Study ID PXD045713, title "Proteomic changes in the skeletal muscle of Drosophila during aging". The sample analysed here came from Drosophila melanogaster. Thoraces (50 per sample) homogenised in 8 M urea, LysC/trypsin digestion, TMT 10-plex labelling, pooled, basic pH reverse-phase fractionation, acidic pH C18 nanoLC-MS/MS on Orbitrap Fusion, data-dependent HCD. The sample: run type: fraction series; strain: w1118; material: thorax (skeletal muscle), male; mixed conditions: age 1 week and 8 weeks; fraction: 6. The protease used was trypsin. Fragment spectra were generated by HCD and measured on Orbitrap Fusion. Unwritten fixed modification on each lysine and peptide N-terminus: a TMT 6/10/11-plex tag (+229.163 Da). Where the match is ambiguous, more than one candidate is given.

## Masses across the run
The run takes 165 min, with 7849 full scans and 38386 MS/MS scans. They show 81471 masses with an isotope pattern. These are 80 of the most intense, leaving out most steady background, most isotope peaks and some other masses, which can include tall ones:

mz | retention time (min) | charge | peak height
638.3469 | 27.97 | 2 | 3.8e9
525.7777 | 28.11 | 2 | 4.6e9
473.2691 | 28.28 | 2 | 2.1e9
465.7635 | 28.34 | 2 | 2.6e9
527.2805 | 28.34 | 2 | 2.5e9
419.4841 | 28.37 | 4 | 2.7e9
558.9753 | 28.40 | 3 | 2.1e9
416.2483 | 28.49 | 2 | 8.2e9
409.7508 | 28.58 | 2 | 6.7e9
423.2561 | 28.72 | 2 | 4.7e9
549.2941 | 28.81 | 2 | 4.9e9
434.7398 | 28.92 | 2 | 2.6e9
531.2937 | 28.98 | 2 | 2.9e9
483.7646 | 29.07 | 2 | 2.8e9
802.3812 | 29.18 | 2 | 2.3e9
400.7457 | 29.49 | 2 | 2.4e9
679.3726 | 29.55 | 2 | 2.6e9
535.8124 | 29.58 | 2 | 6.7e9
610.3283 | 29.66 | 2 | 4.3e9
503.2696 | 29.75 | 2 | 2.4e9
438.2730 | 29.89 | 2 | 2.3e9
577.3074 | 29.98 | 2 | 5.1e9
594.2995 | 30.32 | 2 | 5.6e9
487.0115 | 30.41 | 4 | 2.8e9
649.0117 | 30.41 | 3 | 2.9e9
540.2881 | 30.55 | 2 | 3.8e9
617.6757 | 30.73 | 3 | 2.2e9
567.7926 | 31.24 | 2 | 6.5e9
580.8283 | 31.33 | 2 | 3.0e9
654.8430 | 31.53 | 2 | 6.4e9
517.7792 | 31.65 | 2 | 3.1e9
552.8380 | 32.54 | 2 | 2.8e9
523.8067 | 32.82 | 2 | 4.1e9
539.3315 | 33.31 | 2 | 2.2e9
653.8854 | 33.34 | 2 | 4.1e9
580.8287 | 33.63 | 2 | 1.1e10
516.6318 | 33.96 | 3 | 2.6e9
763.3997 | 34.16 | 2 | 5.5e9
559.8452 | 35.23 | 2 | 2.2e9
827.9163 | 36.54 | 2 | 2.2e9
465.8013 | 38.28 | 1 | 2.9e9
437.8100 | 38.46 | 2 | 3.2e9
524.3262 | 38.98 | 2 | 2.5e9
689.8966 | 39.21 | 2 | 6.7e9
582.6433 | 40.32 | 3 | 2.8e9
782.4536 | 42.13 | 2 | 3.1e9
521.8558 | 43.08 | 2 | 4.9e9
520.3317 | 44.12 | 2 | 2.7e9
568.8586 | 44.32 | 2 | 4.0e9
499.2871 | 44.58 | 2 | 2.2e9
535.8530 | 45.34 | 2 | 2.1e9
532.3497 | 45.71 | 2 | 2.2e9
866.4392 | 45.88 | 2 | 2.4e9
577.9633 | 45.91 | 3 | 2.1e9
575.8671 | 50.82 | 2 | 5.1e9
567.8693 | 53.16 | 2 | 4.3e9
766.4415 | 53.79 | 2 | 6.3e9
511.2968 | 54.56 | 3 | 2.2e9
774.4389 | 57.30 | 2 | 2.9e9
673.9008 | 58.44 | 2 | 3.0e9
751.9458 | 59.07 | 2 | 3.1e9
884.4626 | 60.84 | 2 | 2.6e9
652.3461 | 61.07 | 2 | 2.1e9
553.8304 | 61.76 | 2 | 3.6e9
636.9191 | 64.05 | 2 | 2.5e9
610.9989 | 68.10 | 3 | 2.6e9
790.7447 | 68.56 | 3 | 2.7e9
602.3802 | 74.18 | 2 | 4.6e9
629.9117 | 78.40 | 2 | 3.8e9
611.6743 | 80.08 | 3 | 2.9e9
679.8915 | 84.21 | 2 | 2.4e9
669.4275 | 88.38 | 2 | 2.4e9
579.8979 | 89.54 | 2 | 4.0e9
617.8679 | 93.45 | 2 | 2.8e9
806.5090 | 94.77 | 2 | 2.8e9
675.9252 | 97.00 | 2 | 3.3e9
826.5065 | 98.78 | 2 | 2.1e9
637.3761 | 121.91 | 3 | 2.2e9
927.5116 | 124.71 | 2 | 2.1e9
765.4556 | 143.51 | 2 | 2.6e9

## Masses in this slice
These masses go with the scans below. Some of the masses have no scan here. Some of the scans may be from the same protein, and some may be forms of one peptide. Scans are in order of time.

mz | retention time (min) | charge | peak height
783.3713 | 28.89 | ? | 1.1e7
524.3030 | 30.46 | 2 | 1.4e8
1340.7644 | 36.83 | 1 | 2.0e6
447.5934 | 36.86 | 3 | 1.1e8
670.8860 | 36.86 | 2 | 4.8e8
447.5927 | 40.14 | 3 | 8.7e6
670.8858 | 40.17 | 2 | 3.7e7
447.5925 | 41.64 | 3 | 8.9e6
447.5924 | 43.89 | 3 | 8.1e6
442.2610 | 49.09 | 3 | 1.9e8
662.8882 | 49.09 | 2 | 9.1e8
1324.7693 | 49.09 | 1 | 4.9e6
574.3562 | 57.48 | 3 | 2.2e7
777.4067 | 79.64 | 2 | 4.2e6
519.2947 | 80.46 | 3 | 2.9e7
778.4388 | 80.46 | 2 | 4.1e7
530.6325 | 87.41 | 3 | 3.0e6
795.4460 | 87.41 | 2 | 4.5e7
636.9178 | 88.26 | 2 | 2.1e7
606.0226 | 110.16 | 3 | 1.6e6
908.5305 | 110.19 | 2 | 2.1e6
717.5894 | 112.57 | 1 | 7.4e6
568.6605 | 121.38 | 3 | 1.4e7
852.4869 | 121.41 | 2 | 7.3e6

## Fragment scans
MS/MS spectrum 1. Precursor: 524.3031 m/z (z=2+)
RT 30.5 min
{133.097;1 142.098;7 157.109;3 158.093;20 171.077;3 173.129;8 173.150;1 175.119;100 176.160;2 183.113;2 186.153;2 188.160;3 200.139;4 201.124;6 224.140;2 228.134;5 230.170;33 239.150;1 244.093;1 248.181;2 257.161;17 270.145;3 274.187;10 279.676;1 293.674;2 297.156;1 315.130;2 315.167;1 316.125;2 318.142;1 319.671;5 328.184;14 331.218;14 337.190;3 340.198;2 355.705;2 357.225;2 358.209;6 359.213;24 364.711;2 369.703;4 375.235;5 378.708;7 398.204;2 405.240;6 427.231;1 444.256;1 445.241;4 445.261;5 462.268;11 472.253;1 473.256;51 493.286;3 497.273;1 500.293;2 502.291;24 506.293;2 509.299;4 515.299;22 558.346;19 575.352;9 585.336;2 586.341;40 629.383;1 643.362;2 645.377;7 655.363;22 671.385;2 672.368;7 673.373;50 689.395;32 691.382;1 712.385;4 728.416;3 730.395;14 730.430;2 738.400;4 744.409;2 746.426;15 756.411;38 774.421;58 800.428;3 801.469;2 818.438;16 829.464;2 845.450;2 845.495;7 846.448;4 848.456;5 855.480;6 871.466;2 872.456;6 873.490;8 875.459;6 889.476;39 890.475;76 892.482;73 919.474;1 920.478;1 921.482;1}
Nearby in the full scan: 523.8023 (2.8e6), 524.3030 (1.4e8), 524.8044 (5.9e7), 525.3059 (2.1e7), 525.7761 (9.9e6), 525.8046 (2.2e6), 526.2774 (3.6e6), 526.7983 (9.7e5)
Peptide call: ENLSTVR - 99%
Protein: Eukaryotic translation initiation factor 3 subunit M (eIF3m, Q7JVI3)
Peak identities: 157.109 = y1-18; 158.093 = y1-17; 173.129 = int(LS-28); 175.119 = y1; 183.113 = int(LS-18); 200.139 = int(NL-28); 201.124 = int(LS); 228.134 = int(NL); 230.170 = tag ion; 257.161 = y2-17; 274.187 = y2; 297.156 = int(NLS-18); 315.167 = int(NLS); 331.218 = a1; 357.225 = y3-18; 358.209 = y3-17; 359.213 = b1; 375.235 = y3; 444.256 = y4-18; 445.241 = y4-17; 445.261 = a2; 462.268 = y4; 473.256 = b2; 515.299 = precursor-18^2; 558.346 = a3; 575.352 = y5; 586.341 = b3; 645.377 = a4; 655.363 = b4-18; 671.385 = y6-18; 672.368 = y6-17; 673.373 = b4; 689.395 = y6; 746.426 = a5; 756.411 = b5-18; 774.421 = b5; 845.495 = a6; 855.480 = b6-18; 873.490 = b6

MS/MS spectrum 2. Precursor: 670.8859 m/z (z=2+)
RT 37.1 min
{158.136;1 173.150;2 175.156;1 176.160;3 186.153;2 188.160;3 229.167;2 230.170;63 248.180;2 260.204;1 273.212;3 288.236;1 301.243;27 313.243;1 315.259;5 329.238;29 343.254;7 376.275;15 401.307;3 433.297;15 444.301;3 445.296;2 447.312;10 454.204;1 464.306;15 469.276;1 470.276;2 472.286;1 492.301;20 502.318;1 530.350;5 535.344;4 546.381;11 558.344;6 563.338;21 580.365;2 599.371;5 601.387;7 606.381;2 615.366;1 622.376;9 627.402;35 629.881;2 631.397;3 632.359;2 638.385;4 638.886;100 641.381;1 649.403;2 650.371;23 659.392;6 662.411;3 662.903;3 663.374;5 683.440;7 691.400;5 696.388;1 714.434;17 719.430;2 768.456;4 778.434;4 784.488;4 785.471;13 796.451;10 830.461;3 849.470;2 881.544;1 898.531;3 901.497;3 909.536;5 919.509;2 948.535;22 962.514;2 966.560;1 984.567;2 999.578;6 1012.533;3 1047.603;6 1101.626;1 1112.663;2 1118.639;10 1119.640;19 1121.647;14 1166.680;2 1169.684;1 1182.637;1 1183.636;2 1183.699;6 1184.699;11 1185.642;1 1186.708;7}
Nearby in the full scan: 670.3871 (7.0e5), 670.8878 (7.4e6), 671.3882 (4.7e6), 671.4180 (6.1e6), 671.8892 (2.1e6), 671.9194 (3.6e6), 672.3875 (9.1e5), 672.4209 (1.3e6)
Peptide call: VYASPM[Oxidation]AK - 99%
Protein: dihydrolipoyllysine-residue acetyltransferase (Dlat, Q9VM14)
Peak identities: 230.170 = tag ion; 301.243 = a1; 329.238 = b1; 376.275 = y1; 447.312 = y2; 464.306 = a2; 492.301 = b2; 530.350 = y3-64; 535.344 = a3; 563.338 = b3; 622.376 = a4; 627.402 = y4-64; 632.359 = b4-18; 638.886 = precursor-64^2; 650.371 = b4; 691.400 = y4; 714.434 = y5-64; 778.434 = y5; 785.471 = y6-64; 830.461 = b6-64; 849.470 = y6; 901.497 = b7-64; 948.535 = y7-64; 1012.533 = y7
Probably co-isolated: LTNTHLGK/2 at m/z 671.42, with 433.297 = y2; 444.301 = b2; 546.381 = y3; 558.344 = b3; 659.392 = b4; 683.440 = y4; 784.488 = y5; 796.451 = b5; 898.531 = y6; 909.536 = b6; 966.560 = b7; 999.578 = y7

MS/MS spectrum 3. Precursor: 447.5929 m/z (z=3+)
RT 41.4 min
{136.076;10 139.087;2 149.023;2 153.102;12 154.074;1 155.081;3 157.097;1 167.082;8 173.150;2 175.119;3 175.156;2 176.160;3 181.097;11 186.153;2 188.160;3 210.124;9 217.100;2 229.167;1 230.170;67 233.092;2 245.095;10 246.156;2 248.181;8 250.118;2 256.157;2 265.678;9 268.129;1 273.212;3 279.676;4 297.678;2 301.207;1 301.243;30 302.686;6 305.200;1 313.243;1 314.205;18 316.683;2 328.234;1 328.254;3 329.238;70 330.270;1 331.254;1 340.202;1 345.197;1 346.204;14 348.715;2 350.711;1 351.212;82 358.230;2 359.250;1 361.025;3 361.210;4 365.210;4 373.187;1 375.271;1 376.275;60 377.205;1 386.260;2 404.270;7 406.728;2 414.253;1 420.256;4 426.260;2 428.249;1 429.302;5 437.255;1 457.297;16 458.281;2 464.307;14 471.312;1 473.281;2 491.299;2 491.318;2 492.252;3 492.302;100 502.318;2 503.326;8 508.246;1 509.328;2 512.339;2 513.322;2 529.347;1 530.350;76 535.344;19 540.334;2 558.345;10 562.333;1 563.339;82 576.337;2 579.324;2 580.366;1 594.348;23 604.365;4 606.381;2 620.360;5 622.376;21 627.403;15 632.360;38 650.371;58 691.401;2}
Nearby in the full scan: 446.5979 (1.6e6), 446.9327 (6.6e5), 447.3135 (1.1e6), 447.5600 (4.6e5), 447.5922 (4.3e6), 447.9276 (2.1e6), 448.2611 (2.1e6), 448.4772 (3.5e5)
The same neutral mass as scan 2, at another charge, but 4 min later. The peaks in common include scan 2's b1, b2, b3, b4, y1 and y4.
Peptide call: VYASPM[Oxidation]AK - 98%
Protein: dihydrolipoyllysine-residue acetyltransferase (Dlat, Q9VM14)
Peak identities: 136.076 = immonium Y; 217.100 = int(PM[Oxidation]-28); 230.170 = tag ion; 245.095 = int(PM[Oxidation]); 265.678 = y3-64^2; 297.678 = y3^2; 301.243 = a1; 314.205 = y4-64^2; 329.238 = b1; 346.204 = y4^2; 359.250 = y1-17; 376.275 = y1; 426.260 = precursor-64^3; 429.302 = y2-18; 464.307 = a2; 492.302 = b2; 530.350 = y3-64; 535.344 = a3; 563.339 = b3; 576.337 = y3-18; 594.348 = y3; 622.376 = a4; 627.403 = y4-64; 632.360 = b4-18; 650.371 = b4; 691.401 = y4

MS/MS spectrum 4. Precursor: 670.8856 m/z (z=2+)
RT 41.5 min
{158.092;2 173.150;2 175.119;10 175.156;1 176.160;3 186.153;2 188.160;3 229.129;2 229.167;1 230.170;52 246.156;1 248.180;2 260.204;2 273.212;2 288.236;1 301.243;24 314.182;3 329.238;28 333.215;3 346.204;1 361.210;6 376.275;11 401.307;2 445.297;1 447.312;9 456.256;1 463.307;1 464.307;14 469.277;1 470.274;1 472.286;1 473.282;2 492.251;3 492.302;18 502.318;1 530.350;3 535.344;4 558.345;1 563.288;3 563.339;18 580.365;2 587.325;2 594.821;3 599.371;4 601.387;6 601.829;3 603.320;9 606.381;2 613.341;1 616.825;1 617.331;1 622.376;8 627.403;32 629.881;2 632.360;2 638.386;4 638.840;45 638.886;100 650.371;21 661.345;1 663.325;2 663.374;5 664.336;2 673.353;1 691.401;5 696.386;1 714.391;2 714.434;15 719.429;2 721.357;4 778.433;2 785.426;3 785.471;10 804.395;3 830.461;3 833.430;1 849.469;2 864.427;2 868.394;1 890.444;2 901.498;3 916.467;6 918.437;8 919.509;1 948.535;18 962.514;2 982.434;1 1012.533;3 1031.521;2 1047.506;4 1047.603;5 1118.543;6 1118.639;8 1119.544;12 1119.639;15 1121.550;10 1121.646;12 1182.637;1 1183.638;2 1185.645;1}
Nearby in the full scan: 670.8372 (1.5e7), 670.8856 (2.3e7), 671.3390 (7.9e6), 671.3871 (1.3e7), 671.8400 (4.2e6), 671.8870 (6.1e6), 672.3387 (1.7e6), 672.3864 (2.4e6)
The same neutral mass as scan 3, in a different charge state and at about the same time. Recurring here: that scan's b1, b2, b3, b4, y1, y4 and y4^2.
Peptide call: VYASPM[Oxidation]AK - 99%
Protein: dihydrolipoyllysine-residue acetyltransferase (Dlat, Q9VM14)
Peak identities: 230.170 = tag ion; 301.243 = a1; 329.238 = b1; 346.204 = y4^2; 376.275 = y1; 447.312 = y2; 464.307 = a2; 492.302 = b2; 530.350 = y3-64; 535.344 = a3; 563.339 = b3; 622.376 = a4; 627.403 = y4-64; 632.360 = b4-18; 638.886 = precursor-64^2; 650.371 = b4; 691.401 = y4; 714.434 = y5-64; 778.433 = y5; 785.471 = y6-64; 830.461 = b6-64; 849.469 = y6; 901.498 = b7-64; 948.535 = y7-64; 1012.533 = y7
Probably co-isolated: MM[Oxidation]ATGMNIAR/2 at m/z 670.84, with 175.119 = y1; 246.156 = y2; 473.282 = y4; 661.345 = y6; 833.430 = y8; 868.394 = b6; 982.434 = b7

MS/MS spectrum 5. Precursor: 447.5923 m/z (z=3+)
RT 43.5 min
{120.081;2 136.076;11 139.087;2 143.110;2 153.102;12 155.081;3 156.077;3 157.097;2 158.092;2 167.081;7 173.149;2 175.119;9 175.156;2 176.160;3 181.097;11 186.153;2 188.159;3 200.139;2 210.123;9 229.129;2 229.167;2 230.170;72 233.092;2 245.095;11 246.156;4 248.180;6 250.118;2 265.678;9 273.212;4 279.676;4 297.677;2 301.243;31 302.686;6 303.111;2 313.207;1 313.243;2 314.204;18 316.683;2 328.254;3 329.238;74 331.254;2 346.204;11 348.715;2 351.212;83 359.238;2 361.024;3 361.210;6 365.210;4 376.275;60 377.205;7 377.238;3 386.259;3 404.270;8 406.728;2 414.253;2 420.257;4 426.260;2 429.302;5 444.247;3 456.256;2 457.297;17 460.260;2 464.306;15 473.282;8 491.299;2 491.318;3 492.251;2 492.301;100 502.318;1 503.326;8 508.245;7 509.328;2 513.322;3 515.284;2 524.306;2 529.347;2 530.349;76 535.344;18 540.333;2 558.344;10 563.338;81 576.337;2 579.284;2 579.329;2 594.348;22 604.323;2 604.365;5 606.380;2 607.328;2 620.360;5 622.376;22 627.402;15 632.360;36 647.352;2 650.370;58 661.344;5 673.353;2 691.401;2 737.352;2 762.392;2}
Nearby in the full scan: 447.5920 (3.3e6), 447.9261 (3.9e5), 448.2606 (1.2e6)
Same neutral mass as scan 4, at another charge, but 2 min later. Shared peaks include scan 4's b1, b2, b3, b4, y1, y4 and y4^2.
Peptide call: VYASPM[Oxidation]AK - 95%
Protein: dihydrolipoyllysine-residue acetyltransferase (Dlat, Q9VM14)
Peak identities: 136.076 = immonium Y; 230.170 = tag ion; 245.095 = int(PM[Oxidation]); 265.678 = y3-64^2; 297.677 = y3^2; 301.243 = a1; 314.204 = y4-64^2; 329.238 = b1; 346.204 = y4^2; 376.275 = y1; 426.260 = precursor-64^3; 429.302 = y2-18; 464.306 = a2; 492.301 = b2; 530.349 = y3-64; 535.344 = a3; 563.338 = b3; 576.337 = y3-18; 594.348 = y3; 622.376 = a4; 627.402 = y4-64; 632.360 = b4-18; 650.370 = b4; 691.401 = y4

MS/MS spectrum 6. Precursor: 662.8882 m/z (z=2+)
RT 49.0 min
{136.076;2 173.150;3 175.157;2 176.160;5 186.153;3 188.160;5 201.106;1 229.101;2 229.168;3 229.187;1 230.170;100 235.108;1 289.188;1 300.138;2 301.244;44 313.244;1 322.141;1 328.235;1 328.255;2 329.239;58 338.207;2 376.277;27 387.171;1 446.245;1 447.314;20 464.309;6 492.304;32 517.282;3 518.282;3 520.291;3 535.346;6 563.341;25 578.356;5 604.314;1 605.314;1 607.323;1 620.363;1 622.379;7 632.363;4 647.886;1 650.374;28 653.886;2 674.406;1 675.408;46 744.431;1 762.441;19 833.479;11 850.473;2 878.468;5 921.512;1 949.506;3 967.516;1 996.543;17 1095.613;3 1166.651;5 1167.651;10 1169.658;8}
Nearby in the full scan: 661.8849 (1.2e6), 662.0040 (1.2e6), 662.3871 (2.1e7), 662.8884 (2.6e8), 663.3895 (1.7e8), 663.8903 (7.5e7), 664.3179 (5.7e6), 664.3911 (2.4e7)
Compared with scan 5, this peptide measures about 15.99 Da lighter. Recurring here: that scan's b1, b2, b3, b4 and y1. Shifted by that mass, divided by the ion's charge: scan 5's y3 to 578.356, y4 to 675.408, y4^2 to 338.207.
Peptide call: VYASPMAK - 99%
Protein: dihydrolipoyllysine-residue acetyltransferase (Dlat, Q9VM14)
Peak identities: 136.076 = immonium Y; 201.106 = int(PM-28); 229.101 = int(PM); 230.170 = tag ion; 235.108 = int(YA); 300.138 = int(PMA); 301.244 = a1; 322.141 = int(YAS); 329.239 = b1; 338.207 = y4^2; 376.277 = y1; 387.171 = int(ASPM); 447.314 = y2; 464.309 = a2; 492.304 = b2; 535.346 = a3; 563.341 = b3; 578.356 = y3; 622.379 = a4; 632.363 = b4-18; 650.374 = b4; 653.886 = precursor-18^2; 675.408 = y4; 744.431 = y5-18; 762.441 = y5; 833.479 = y6; 850.473 = a6; 878.468 = b6; 921.512 = a7; 949.506 = b7; 996.543 = y7

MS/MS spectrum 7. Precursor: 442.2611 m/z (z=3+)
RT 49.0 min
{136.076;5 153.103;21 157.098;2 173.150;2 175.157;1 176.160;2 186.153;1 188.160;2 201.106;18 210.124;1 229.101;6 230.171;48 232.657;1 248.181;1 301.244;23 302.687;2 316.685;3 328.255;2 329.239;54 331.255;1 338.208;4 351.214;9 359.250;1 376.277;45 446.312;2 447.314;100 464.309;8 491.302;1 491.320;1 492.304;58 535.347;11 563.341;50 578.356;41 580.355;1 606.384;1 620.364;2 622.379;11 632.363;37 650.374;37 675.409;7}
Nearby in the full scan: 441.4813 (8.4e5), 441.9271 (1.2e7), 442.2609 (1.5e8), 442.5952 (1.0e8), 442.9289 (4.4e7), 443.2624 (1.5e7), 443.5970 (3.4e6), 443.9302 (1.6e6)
The same neutral mass as scan 6, in a different charge state and at about the same time. Shared peaks include scan 6's b2, b3, b4, y1, y2, y3, y4 and y4^2.
Peptide call: VYASPMAK - 99%
Protein: dihydrolipoyllysine-residue acetyltransferase (Dlat, Q9VM14)
Peak identities: 136.076 = immonium Y; 201.106 = int(PM-28); 229.101 = int(PM); 230.171 = tag ion; 301.244 = a1; 329.239 = b1; 338.208 = y4^2; 359.250 = y1-17; 376.277 = y1; 447.314 = y2; 464.309 = a2; 492.304 = b2; 535.347 = a3; 563.341 = b3; 578.356 = y3; 622.379 = a4; 632.363 = b4-18; 650.374 = b4; 675.409 = y4

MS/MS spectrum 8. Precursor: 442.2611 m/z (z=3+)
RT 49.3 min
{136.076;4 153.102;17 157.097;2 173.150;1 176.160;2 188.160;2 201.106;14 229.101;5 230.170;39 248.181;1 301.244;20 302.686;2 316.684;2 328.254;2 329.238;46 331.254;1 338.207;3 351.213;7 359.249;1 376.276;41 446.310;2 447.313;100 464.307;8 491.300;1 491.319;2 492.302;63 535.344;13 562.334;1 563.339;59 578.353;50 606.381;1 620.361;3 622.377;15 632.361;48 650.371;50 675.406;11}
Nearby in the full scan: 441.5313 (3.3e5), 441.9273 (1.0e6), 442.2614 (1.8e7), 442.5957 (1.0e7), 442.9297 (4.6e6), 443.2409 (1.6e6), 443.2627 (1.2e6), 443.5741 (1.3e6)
The same precursor as scan 7 and at about the same time. Recurring here: that scan's b2, b3, b4, y1, y2, y3, y4 and y4^2.
Peptide call: VYASPMAK - 99%
Protein: dihydrolipoyllysine-residue acetyltransferase (Dlat, Q9VM14)
Peak identities: 136.076 = immonium Y; 201.106 = int(PM-28); 229.101 = int(PM); 230.170 = tag ion; 301.244 = a1; 329.238 = b1; 338.207 = y4^2; 359.249 = y1-17; 376.276 = y1; 447.313 = y2; 464.307 = a2; 492.302 = b2; 535.344 = a3; 563.339 = b3; 578.353 = y3; 622.377 = a4; 632.361 = b4-18; 650.371 = b4; 675.406 = y4

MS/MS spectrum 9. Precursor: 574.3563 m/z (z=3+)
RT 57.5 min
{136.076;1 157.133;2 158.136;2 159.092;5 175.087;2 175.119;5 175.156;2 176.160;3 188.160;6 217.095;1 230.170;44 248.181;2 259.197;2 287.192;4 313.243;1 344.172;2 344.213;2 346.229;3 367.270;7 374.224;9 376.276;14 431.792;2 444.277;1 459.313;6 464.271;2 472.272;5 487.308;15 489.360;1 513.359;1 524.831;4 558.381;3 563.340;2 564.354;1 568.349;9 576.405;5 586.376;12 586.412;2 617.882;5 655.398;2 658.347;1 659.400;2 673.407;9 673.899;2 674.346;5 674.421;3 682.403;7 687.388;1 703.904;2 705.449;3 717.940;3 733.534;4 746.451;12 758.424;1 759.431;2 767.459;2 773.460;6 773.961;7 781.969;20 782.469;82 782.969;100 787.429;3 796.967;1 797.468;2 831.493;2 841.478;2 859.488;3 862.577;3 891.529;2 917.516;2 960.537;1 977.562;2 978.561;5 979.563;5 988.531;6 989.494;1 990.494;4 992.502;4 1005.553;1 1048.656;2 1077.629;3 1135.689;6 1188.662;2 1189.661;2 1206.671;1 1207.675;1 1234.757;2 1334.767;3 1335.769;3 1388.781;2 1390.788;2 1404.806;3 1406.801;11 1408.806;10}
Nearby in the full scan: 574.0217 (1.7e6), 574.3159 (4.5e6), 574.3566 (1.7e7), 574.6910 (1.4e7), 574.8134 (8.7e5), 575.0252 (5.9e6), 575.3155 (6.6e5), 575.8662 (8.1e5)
Peptide call: GSIVSWEKK - 99%
Protein: dihydrolipoyllysine-residue acetyltransferase (Dlat, Q9VM14)
Peak identities: 159.092 = immonium W; 230.170 = tag ion; 259.197 = a1; 287.192 = b1; 346.229 = a2; 367.270 = y2^2; 374.224 = b2; 376.276 = y1; 431.792 = y3^2; 459.313 = a3; 487.308 = b3; 524.831 = y4^2; 558.381 = a4; 568.349 = y5^2; 586.376 = b4; 617.882 = y6^2; 655.398 = b5-18; 673.407 = b5; 674.421 = y7^2; 717.940 = y8^2; 733.534 = y2; 831.493 = a6; 841.478 = b6-18; 859.488 = b6; 862.577 = y3; 960.537 = a7; 988.531 = b7; 1048.656 = y4; 1135.689 = y5; 1234.757 = y6

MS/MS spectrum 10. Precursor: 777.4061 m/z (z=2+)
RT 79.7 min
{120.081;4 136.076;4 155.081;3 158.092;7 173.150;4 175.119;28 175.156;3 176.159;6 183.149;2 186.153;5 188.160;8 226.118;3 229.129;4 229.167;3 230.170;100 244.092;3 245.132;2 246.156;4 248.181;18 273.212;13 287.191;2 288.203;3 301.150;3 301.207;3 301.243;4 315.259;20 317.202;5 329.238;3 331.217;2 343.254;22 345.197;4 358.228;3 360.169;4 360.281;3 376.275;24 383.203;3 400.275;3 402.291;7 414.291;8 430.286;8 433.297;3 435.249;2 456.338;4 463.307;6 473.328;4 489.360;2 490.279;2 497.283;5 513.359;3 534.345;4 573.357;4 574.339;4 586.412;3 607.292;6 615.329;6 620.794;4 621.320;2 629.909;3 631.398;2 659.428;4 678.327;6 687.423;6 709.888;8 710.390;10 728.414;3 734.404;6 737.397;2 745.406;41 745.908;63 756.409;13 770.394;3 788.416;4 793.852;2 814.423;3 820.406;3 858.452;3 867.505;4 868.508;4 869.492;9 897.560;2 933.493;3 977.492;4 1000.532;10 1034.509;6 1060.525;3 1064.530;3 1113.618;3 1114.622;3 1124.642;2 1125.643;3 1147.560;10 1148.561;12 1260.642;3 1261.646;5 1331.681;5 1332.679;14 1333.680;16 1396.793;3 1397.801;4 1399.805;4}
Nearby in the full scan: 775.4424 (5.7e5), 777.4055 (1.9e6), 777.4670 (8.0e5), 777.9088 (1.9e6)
Peptide call: LSM[Oxidation]NEIMIMAR - 99%
Protein: V-type proton ATPase subunit (VhaM9.7-b, Q8SZ31)
Peak identities: 158.092 = y1-17; 175.119 = y1; 229.129 = y2-17; 230.170 = tag ion; 246.156 = y2; 315.259 = a1; 343.254 = b1; 360.169 = y3-17; 402.291 = a2; 430.286 = b2; 490.279 = y4; 621.320 = y5; 734.404 = y6; 745.406 = precursor-64^2; 745.908 = precursor-64^2 M+1; 756.409 = b5-64; 820.406 = b5; 869.492 = b6-64; 933.493 = b6; 977.492 = y8; 1000.532 = b7-64; 1060.525 = y9-64; 1064.530 = b7; 1113.618 = b8-64; 1114.622 = b8-64 M+1; 1147.560 = y10-64; 1148.561 = y10-64 M+1

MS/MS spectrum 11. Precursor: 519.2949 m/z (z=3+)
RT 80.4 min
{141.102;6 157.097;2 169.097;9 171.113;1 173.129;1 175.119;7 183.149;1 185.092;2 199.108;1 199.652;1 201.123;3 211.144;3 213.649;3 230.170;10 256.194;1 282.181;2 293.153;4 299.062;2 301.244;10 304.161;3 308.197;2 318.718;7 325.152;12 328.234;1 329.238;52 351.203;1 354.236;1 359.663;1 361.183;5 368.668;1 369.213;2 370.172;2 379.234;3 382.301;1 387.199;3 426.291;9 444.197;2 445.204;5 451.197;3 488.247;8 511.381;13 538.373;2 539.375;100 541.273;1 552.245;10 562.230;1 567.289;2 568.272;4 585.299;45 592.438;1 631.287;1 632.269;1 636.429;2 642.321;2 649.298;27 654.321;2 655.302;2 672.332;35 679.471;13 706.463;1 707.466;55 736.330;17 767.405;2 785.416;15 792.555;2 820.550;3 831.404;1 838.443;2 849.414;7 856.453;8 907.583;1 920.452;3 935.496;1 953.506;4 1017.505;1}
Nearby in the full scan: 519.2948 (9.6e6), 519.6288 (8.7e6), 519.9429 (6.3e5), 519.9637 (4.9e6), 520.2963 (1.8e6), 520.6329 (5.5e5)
Peptide call: VPLPALSPTM[Oxidation]ER - 99%
Protein: dihydrolipoyllysine-residue acetyltransferase (Dlat, Q9VM14)
Peak identities: 141.102 = int(PA-28); 157.097 = int(SP-28); 169.097 = int(PA); 171.113 = int(PT-28); 173.129 = int(LS-28); 175.119 = y1; 183.149 = int(PL-28); 185.092 = int(SP); 199.108 = int(PT); 201.123 = int(LS); 211.144 = int(PL); 230.170 = tag ion; 282.181 = int(LPA); 293.153 = y5-64^2; 301.244 = a1; 304.161 = y2; 308.197 = int(PLP); 325.152 = y5^2; 329.238 = b1; 359.663 = y6-18^2; 368.668 = y6^2; 369.213 = int(PALS); 379.234 = int(PLPA); 387.199 = y3-64; 426.291 = b2; 451.197 = y3; 488.247 = y4-64; 511.381 = a3; 539.375 = b3; 552.245 = y4; 585.299 = y5-64; 631.287 = y5-18; 632.269 = y5-17; 636.429 = b4; 649.298 = y5; 672.332 = y6-64; 679.471 = a5; 707.466 = b5; 736.330 = y6; 785.416 = y7-64; 792.555 = a6; 820.550 = b6; 831.404 = y7-18; 849.414 = y7; 856.453 = y8-64; 907.583 = b7; 920.452 = y8; 953.506 = y9-64; 1017.505 = y9

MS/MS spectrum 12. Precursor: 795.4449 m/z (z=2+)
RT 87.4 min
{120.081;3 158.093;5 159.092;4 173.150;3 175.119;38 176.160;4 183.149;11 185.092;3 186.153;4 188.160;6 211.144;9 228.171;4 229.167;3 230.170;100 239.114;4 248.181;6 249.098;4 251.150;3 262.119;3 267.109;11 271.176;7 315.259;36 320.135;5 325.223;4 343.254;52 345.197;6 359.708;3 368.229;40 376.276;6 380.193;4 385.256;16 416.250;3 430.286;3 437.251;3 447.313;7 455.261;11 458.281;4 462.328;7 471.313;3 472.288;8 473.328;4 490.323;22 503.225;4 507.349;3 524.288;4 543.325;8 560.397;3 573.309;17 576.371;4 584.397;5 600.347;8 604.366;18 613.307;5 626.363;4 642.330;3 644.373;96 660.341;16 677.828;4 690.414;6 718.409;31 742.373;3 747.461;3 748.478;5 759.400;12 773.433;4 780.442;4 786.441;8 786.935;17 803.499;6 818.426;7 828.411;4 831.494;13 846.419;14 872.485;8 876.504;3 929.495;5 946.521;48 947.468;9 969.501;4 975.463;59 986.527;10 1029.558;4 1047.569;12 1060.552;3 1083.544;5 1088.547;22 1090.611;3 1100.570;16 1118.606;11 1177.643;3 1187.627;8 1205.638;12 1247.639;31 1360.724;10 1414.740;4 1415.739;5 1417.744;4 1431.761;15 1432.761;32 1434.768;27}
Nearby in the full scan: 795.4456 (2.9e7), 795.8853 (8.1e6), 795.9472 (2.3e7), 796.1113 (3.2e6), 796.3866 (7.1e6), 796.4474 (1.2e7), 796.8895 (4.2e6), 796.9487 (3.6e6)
Peptide call: LFNNLDTASPLR - 99%
Protein: Eukaryotic translation initiation factor 3 subunit M (eIF3m, Q7JVI3)
Peak identities: 120.081 = immonium F; 158.093 = y1-17; 175.119 = y1; 183.149 = int(PL-28); 185.092 = int(SP); 211.144 = int(PL); 230.170 = tag ion; 262.119 = int(FN); 271.176 = y2-17; 315.259 = a1; 343.254 = b1; 368.229 = y3-17; 385.256 = y3; 455.261 = y4-17; 462.328 = a2; 472.288 = y4; 490.323 = b2; 543.325 = y5; 576.371 = a3; 604.366 = b3; 626.363 = y6-18; 644.373 = y6; 690.414 = a4; 718.409 = b4; 742.373 = y7-17; 759.400 = y7; 786.441 = precursor-18^2; 786.935 = precursor-17^2; 803.499 = a5; 831.494 = b5; 872.485 = y8; 929.495 = b6-17; 946.521 = b6; 969.501 = y9-17; 986.527 = y9; 1029.558 = b7-18; 1047.569 = b7; 1083.544 = y10-17; 1090.611 = a8; 1100.570 = y10; 1118.606 = b8; 1177.643 = a9; 1187.627 = b9-18; 1205.638 = b9; 1247.639 = y11
Probably co-isolated: IGAIYEGTTNM[Oxidation]QLSTIAK/3 at m/z 795.78, with 376.276 = y1; 447.313 = y2; 471.313 = b3; 560.397 = y3; 584.397 = b4; 747.461 = b5; 748.478 = y5; 876.504 = b6

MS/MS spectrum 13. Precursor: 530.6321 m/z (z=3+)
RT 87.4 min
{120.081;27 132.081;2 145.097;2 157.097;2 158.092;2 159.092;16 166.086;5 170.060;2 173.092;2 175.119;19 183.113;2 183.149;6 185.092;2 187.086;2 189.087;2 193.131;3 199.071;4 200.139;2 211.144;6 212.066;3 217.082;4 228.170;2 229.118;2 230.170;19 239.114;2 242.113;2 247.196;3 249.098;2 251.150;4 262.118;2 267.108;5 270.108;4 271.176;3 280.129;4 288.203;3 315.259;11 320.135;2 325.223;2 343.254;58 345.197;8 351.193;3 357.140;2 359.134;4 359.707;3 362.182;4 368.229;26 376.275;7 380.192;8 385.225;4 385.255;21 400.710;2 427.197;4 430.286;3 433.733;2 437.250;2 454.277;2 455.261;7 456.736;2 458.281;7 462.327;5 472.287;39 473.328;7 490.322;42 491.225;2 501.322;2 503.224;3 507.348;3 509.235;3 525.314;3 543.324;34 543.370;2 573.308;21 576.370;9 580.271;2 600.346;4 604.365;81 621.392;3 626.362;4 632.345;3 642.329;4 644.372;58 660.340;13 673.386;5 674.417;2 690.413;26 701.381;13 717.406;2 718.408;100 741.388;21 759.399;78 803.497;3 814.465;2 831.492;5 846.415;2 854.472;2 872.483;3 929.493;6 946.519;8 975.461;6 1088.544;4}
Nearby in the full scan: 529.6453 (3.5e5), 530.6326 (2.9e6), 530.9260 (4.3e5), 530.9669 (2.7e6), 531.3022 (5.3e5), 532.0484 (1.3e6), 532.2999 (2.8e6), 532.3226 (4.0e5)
The same neutral mass as scan 12, in a different charge state and at about the same time. Shared peaks include that scan's b6, y1, y3, y4, y5, y6, y7 and y8.
Peptide call: LFNNLDTASPLR - 99%
Protein: Eukaryotic translation initiation factor 3 subunit M (eIF3m, Q7JVI3)
Peak identities: 120.081 = immonium F; 145.097 = int(TA-28); 157.097 = int(SP-28); 158.092 = y1-17; 173.092 = int(TA); 175.119 = y1; 183.149 = int(PL-28); 185.092 = int(SP); 189.087 = int(DT-28); 193.131 = y3^2; 199.071 = int(DT-18); 211.144 = int(PL); 217.082 = int(DT); 229.118 = int(LD); 230.170 = tag ion; 262.118 = int(FN); 271.176 = y2-17; 288.203 = y2; 315.259 = a1; 343.254 = b1; 368.229 = y3-17; 385.255 = y3; 454.277 = y4-18; 455.261 = y4-17; 462.327 = a2; 472.287 = y4; 490.322 = b2; 525.314 = y5-18; 543.324 = y5; 576.370 = a3; 604.365 = b3; 626.362 = y6-18; 644.372 = y6; 690.413 = a4; 701.381 = b4-17; 718.408 = b4; 741.388 = y7-18; 759.399 = y7; 803.497 = a5; 814.465 = b5-17; 831.492 = b5; 854.472 = y8-18; 872.483 = y8; 929.493 = b6-17; 946.519 = b6

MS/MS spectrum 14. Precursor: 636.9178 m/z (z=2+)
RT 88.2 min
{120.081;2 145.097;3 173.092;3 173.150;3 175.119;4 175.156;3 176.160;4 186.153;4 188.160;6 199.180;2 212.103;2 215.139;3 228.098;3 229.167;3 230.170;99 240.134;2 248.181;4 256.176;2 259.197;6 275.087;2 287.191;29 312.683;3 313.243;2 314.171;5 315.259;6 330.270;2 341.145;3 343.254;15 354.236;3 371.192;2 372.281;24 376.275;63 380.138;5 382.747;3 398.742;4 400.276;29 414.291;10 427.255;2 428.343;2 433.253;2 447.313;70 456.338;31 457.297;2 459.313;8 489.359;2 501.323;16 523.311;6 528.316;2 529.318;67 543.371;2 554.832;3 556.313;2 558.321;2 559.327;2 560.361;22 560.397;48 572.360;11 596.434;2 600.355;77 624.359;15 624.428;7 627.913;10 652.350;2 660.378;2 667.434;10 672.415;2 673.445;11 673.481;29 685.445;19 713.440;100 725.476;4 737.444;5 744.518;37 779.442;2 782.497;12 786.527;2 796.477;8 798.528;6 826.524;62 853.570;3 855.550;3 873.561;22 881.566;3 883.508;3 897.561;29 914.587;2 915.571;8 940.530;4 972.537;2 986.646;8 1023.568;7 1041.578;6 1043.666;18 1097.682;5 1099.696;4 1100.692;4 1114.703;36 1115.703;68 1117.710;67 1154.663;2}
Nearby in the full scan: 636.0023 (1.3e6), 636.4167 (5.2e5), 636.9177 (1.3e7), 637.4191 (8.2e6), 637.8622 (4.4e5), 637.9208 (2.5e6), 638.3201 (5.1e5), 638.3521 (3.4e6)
Peptide call: GLEALIAK - 99%
Protein: General vesicular transport factor p115 (p115, Q9W3N6)
Peak identities: 230.170 = tag ion; 259.197 = a1; 287.191 = b1; 314.171 = int(LEA); 372.281 = a2; 376.275 = y1; 400.276 = b2; 427.255 = int(LEAL); 447.313 = y2; 501.323 = a3; 529.318 = b3; 543.371 = y3-17; 560.397 = y3; 572.360 = a4; 600.355 = b4; 627.913 = precursor-18^2; 673.481 = y4; 685.445 = a5; 713.440 = b5; 744.518 = y5; 798.528 = a6; 826.524 = b6; 855.550 = y6-18; 873.561 = y6; 897.561 = b7; 986.646 = y7

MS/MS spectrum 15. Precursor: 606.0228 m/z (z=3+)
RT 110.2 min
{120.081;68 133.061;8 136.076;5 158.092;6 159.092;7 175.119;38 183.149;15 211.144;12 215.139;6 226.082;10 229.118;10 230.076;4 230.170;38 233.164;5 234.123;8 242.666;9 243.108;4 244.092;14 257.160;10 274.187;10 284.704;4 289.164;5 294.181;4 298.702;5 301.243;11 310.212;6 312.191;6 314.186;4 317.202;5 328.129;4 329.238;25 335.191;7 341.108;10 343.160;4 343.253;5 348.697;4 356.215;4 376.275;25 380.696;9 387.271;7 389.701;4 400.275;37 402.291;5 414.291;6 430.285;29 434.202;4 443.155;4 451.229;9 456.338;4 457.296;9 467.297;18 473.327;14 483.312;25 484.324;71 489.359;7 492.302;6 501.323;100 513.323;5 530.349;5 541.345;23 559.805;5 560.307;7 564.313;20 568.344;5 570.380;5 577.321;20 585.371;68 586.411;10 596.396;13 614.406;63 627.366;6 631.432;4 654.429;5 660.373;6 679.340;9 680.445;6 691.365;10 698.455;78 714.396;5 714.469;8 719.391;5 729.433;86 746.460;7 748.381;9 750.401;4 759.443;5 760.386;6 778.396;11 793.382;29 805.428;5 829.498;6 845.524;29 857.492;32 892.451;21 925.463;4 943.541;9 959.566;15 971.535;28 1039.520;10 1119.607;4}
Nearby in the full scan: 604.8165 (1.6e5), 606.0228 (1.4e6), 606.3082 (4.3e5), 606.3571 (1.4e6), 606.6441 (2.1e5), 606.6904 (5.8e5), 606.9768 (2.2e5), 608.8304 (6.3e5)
Peptide call: VATLDQNFLTPIVR - 99%
Protein: Acyltransferase (Dmel\CG1941, Q7JYK2)
Peak identities: 120.081 = immonium F; 158.092 = y1-17; 175.119 = y1; 183.149 = int(PI-28); 211.144 = int(PI); 215.139 = int(TL); 229.118 = int(LD); 230.170 = tag ion; 242.666 = y4^2; 243.108 = int(QN); 244.092 = int(DQ); 257.160 = y2-17; 274.187 = y2; 294.181 = int(LTP-18); 301.243 = a1; 310.212 = int(PIV); 312.191 = int(LTP); 329.238 = b1; 387.271 = y3; 400.275 = b2; 467.297 = y4-17; 473.327 = a3; 483.312 = b3-18; 484.324 = y4; 501.323 = b3; 568.344 = y5-17; 585.371 = y5; 586.411 = a4; 596.396 = b4-18; 614.406 = b4; 680.445 = y6-18; 698.455 = y6; 729.433 = b5; 829.498 = a6; 845.524 = y7; 857.492 = b6; 943.541 = a7; 959.566 = y8; 971.535 = b7

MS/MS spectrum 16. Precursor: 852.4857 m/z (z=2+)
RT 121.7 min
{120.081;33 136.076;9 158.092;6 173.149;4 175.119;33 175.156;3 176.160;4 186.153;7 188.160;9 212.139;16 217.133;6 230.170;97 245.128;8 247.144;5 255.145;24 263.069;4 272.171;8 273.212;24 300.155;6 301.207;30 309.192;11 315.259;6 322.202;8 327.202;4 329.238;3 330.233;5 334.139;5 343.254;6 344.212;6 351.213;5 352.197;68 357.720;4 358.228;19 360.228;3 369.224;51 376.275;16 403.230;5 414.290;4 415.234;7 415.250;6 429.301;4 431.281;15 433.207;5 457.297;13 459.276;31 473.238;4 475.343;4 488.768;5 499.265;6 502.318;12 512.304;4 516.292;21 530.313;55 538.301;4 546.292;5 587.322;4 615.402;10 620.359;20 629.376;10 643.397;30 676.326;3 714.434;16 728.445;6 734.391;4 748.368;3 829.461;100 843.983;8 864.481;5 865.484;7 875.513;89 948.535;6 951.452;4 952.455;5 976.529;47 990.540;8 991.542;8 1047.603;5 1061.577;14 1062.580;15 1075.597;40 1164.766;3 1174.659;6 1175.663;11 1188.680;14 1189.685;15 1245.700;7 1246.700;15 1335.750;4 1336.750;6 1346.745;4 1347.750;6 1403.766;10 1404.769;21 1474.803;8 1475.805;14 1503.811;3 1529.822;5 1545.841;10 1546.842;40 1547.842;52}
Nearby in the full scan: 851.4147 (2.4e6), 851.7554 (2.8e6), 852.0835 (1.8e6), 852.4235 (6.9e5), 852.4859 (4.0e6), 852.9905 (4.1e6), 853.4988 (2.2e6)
Peptide call: AGTAIADFVIFPPR - 99%
Protein: Homogentisate 1,2-dioxygenase (Hgd, Q9VKJ0)
Peak identities: 120.081 = immonium F; 158.092 = y1-17; 175.119 = y1; 217.133 = int(FP-28); 230.170 = tag ion; 245.128 = int(FP); 247.144 = int(FV); 255.145 = y2-17; 272.171 = y2; 273.212 = a1; 300.155 = int(IAD); 301.207 = b1; 330.233 = a2; 334.139 = int(ADF); 351.213 = y3-18; 352.197 = y3-17; 358.228 = b2; 360.228 = int(FVI); 369.224 = y3; 431.281 = a3; 433.207 = int(ADFV); 459.276 = b3; 499.265 = y4-17; 502.318 = a4; 512.304 = b4-18; 516.292 = y4; 530.313 = b4; 615.402 = a5; 629.376 = y5; 643.397 = b5; 714.434 = b6; 728.445 = y6; 829.461 = b7; 875.513 = y7; 948.535 = a8; 976.529 = b8; 990.540 = y8; 991.542 = y8 M+1; 1047.603 = a9; 1061.577 = y9; 1062.580 = y9 M+1; 1075.597 = b9; 1174.659 = y10; 1188.680 = b10; 1189.685 = b10 M+1; 1245.700 = y11; 1335.750 = b11; 1336.750 = b11 M+1; 1346.745 = y12; 1347.750 = y12 M+1; 1403.766 = y13
Probably co-isolated: NLYPFIDM[Oxidation]AYQGFATGDIDR/3 at m/z 851.42, with 403.230 = y3; 457.297 = b2; 620.359 = b3; 676.326 = y6; 864.481 = b5; 951.452 = y9

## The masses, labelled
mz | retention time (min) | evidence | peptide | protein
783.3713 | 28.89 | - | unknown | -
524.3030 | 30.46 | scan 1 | ENLSTVR | eIF3m
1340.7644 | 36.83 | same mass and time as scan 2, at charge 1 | VYASPM[Oxidation]AK | Dlat
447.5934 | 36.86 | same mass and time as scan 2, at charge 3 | VYASPM[Oxidation]AK | Dlat
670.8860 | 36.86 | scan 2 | VYASPM[Oxidation]AK | Dlat
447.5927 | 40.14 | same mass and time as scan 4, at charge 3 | VYASPM[Oxidation]AK | Dlat
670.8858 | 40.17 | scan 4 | VYASPM[Oxidation]AK | Dlat
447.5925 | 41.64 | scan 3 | VYASPM[Oxidation]AK | Dlat
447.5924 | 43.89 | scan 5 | VYASPM[Oxidation]AK | Dlat
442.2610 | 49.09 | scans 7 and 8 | VYASPMAK | Dlat
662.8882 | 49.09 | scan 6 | VYASPMAK | Dlat
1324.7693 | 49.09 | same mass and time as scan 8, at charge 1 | VYASPMAK | Dlat
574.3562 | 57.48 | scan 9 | GSIVSWEKK | Dlat
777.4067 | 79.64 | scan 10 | LSM[Oxidation]NEIMIMAR | VhaM9.7-b
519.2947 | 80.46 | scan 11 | VPLPALSPTM[Oxidation]ER | Dlat
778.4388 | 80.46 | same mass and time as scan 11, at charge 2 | VPLPALSPTM[Oxidation]ER | Dlat
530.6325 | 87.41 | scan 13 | LFNNLDTASPLR | eIF3m
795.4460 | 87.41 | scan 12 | LFNNLDTASPLR | eIF3m
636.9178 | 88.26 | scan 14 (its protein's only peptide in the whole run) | GLEALIAK | p115 (rests on one peptide)
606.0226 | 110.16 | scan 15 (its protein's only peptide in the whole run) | VATLDQNFLTPIVR | Acyltransferase (Q7JYK2) (rests on one peptide)
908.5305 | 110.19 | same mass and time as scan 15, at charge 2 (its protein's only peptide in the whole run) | VATLDQNFLTPIVR | Acyltransferase (Q7JYK2) (rests on one peptide)
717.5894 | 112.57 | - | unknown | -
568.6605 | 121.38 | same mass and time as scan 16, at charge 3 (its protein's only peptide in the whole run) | AGTAIADFVIFPPR | Hgd (rests on one peptide)
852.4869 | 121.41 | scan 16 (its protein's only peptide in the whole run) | AGTAIADFVIFPPR | Hgd (rests on one peptide)

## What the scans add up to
- Scans 1, 12 and 13: 2 peptides of Eukaryotic translation initiation factor 3 subunit M (eIF3m, Q7JVI3). These scans cover residues 111-122 and 360-366 of its 387 residues.
- Scans 2, 3, 4, 5, 6, 7, 8, 9 and 11: 3 peptides of dihydrolipoyllysine-residue acetyltransferase (Dlat, Q9VM14). These scans cover residues 83-103 and 225-232 of its 512 residues.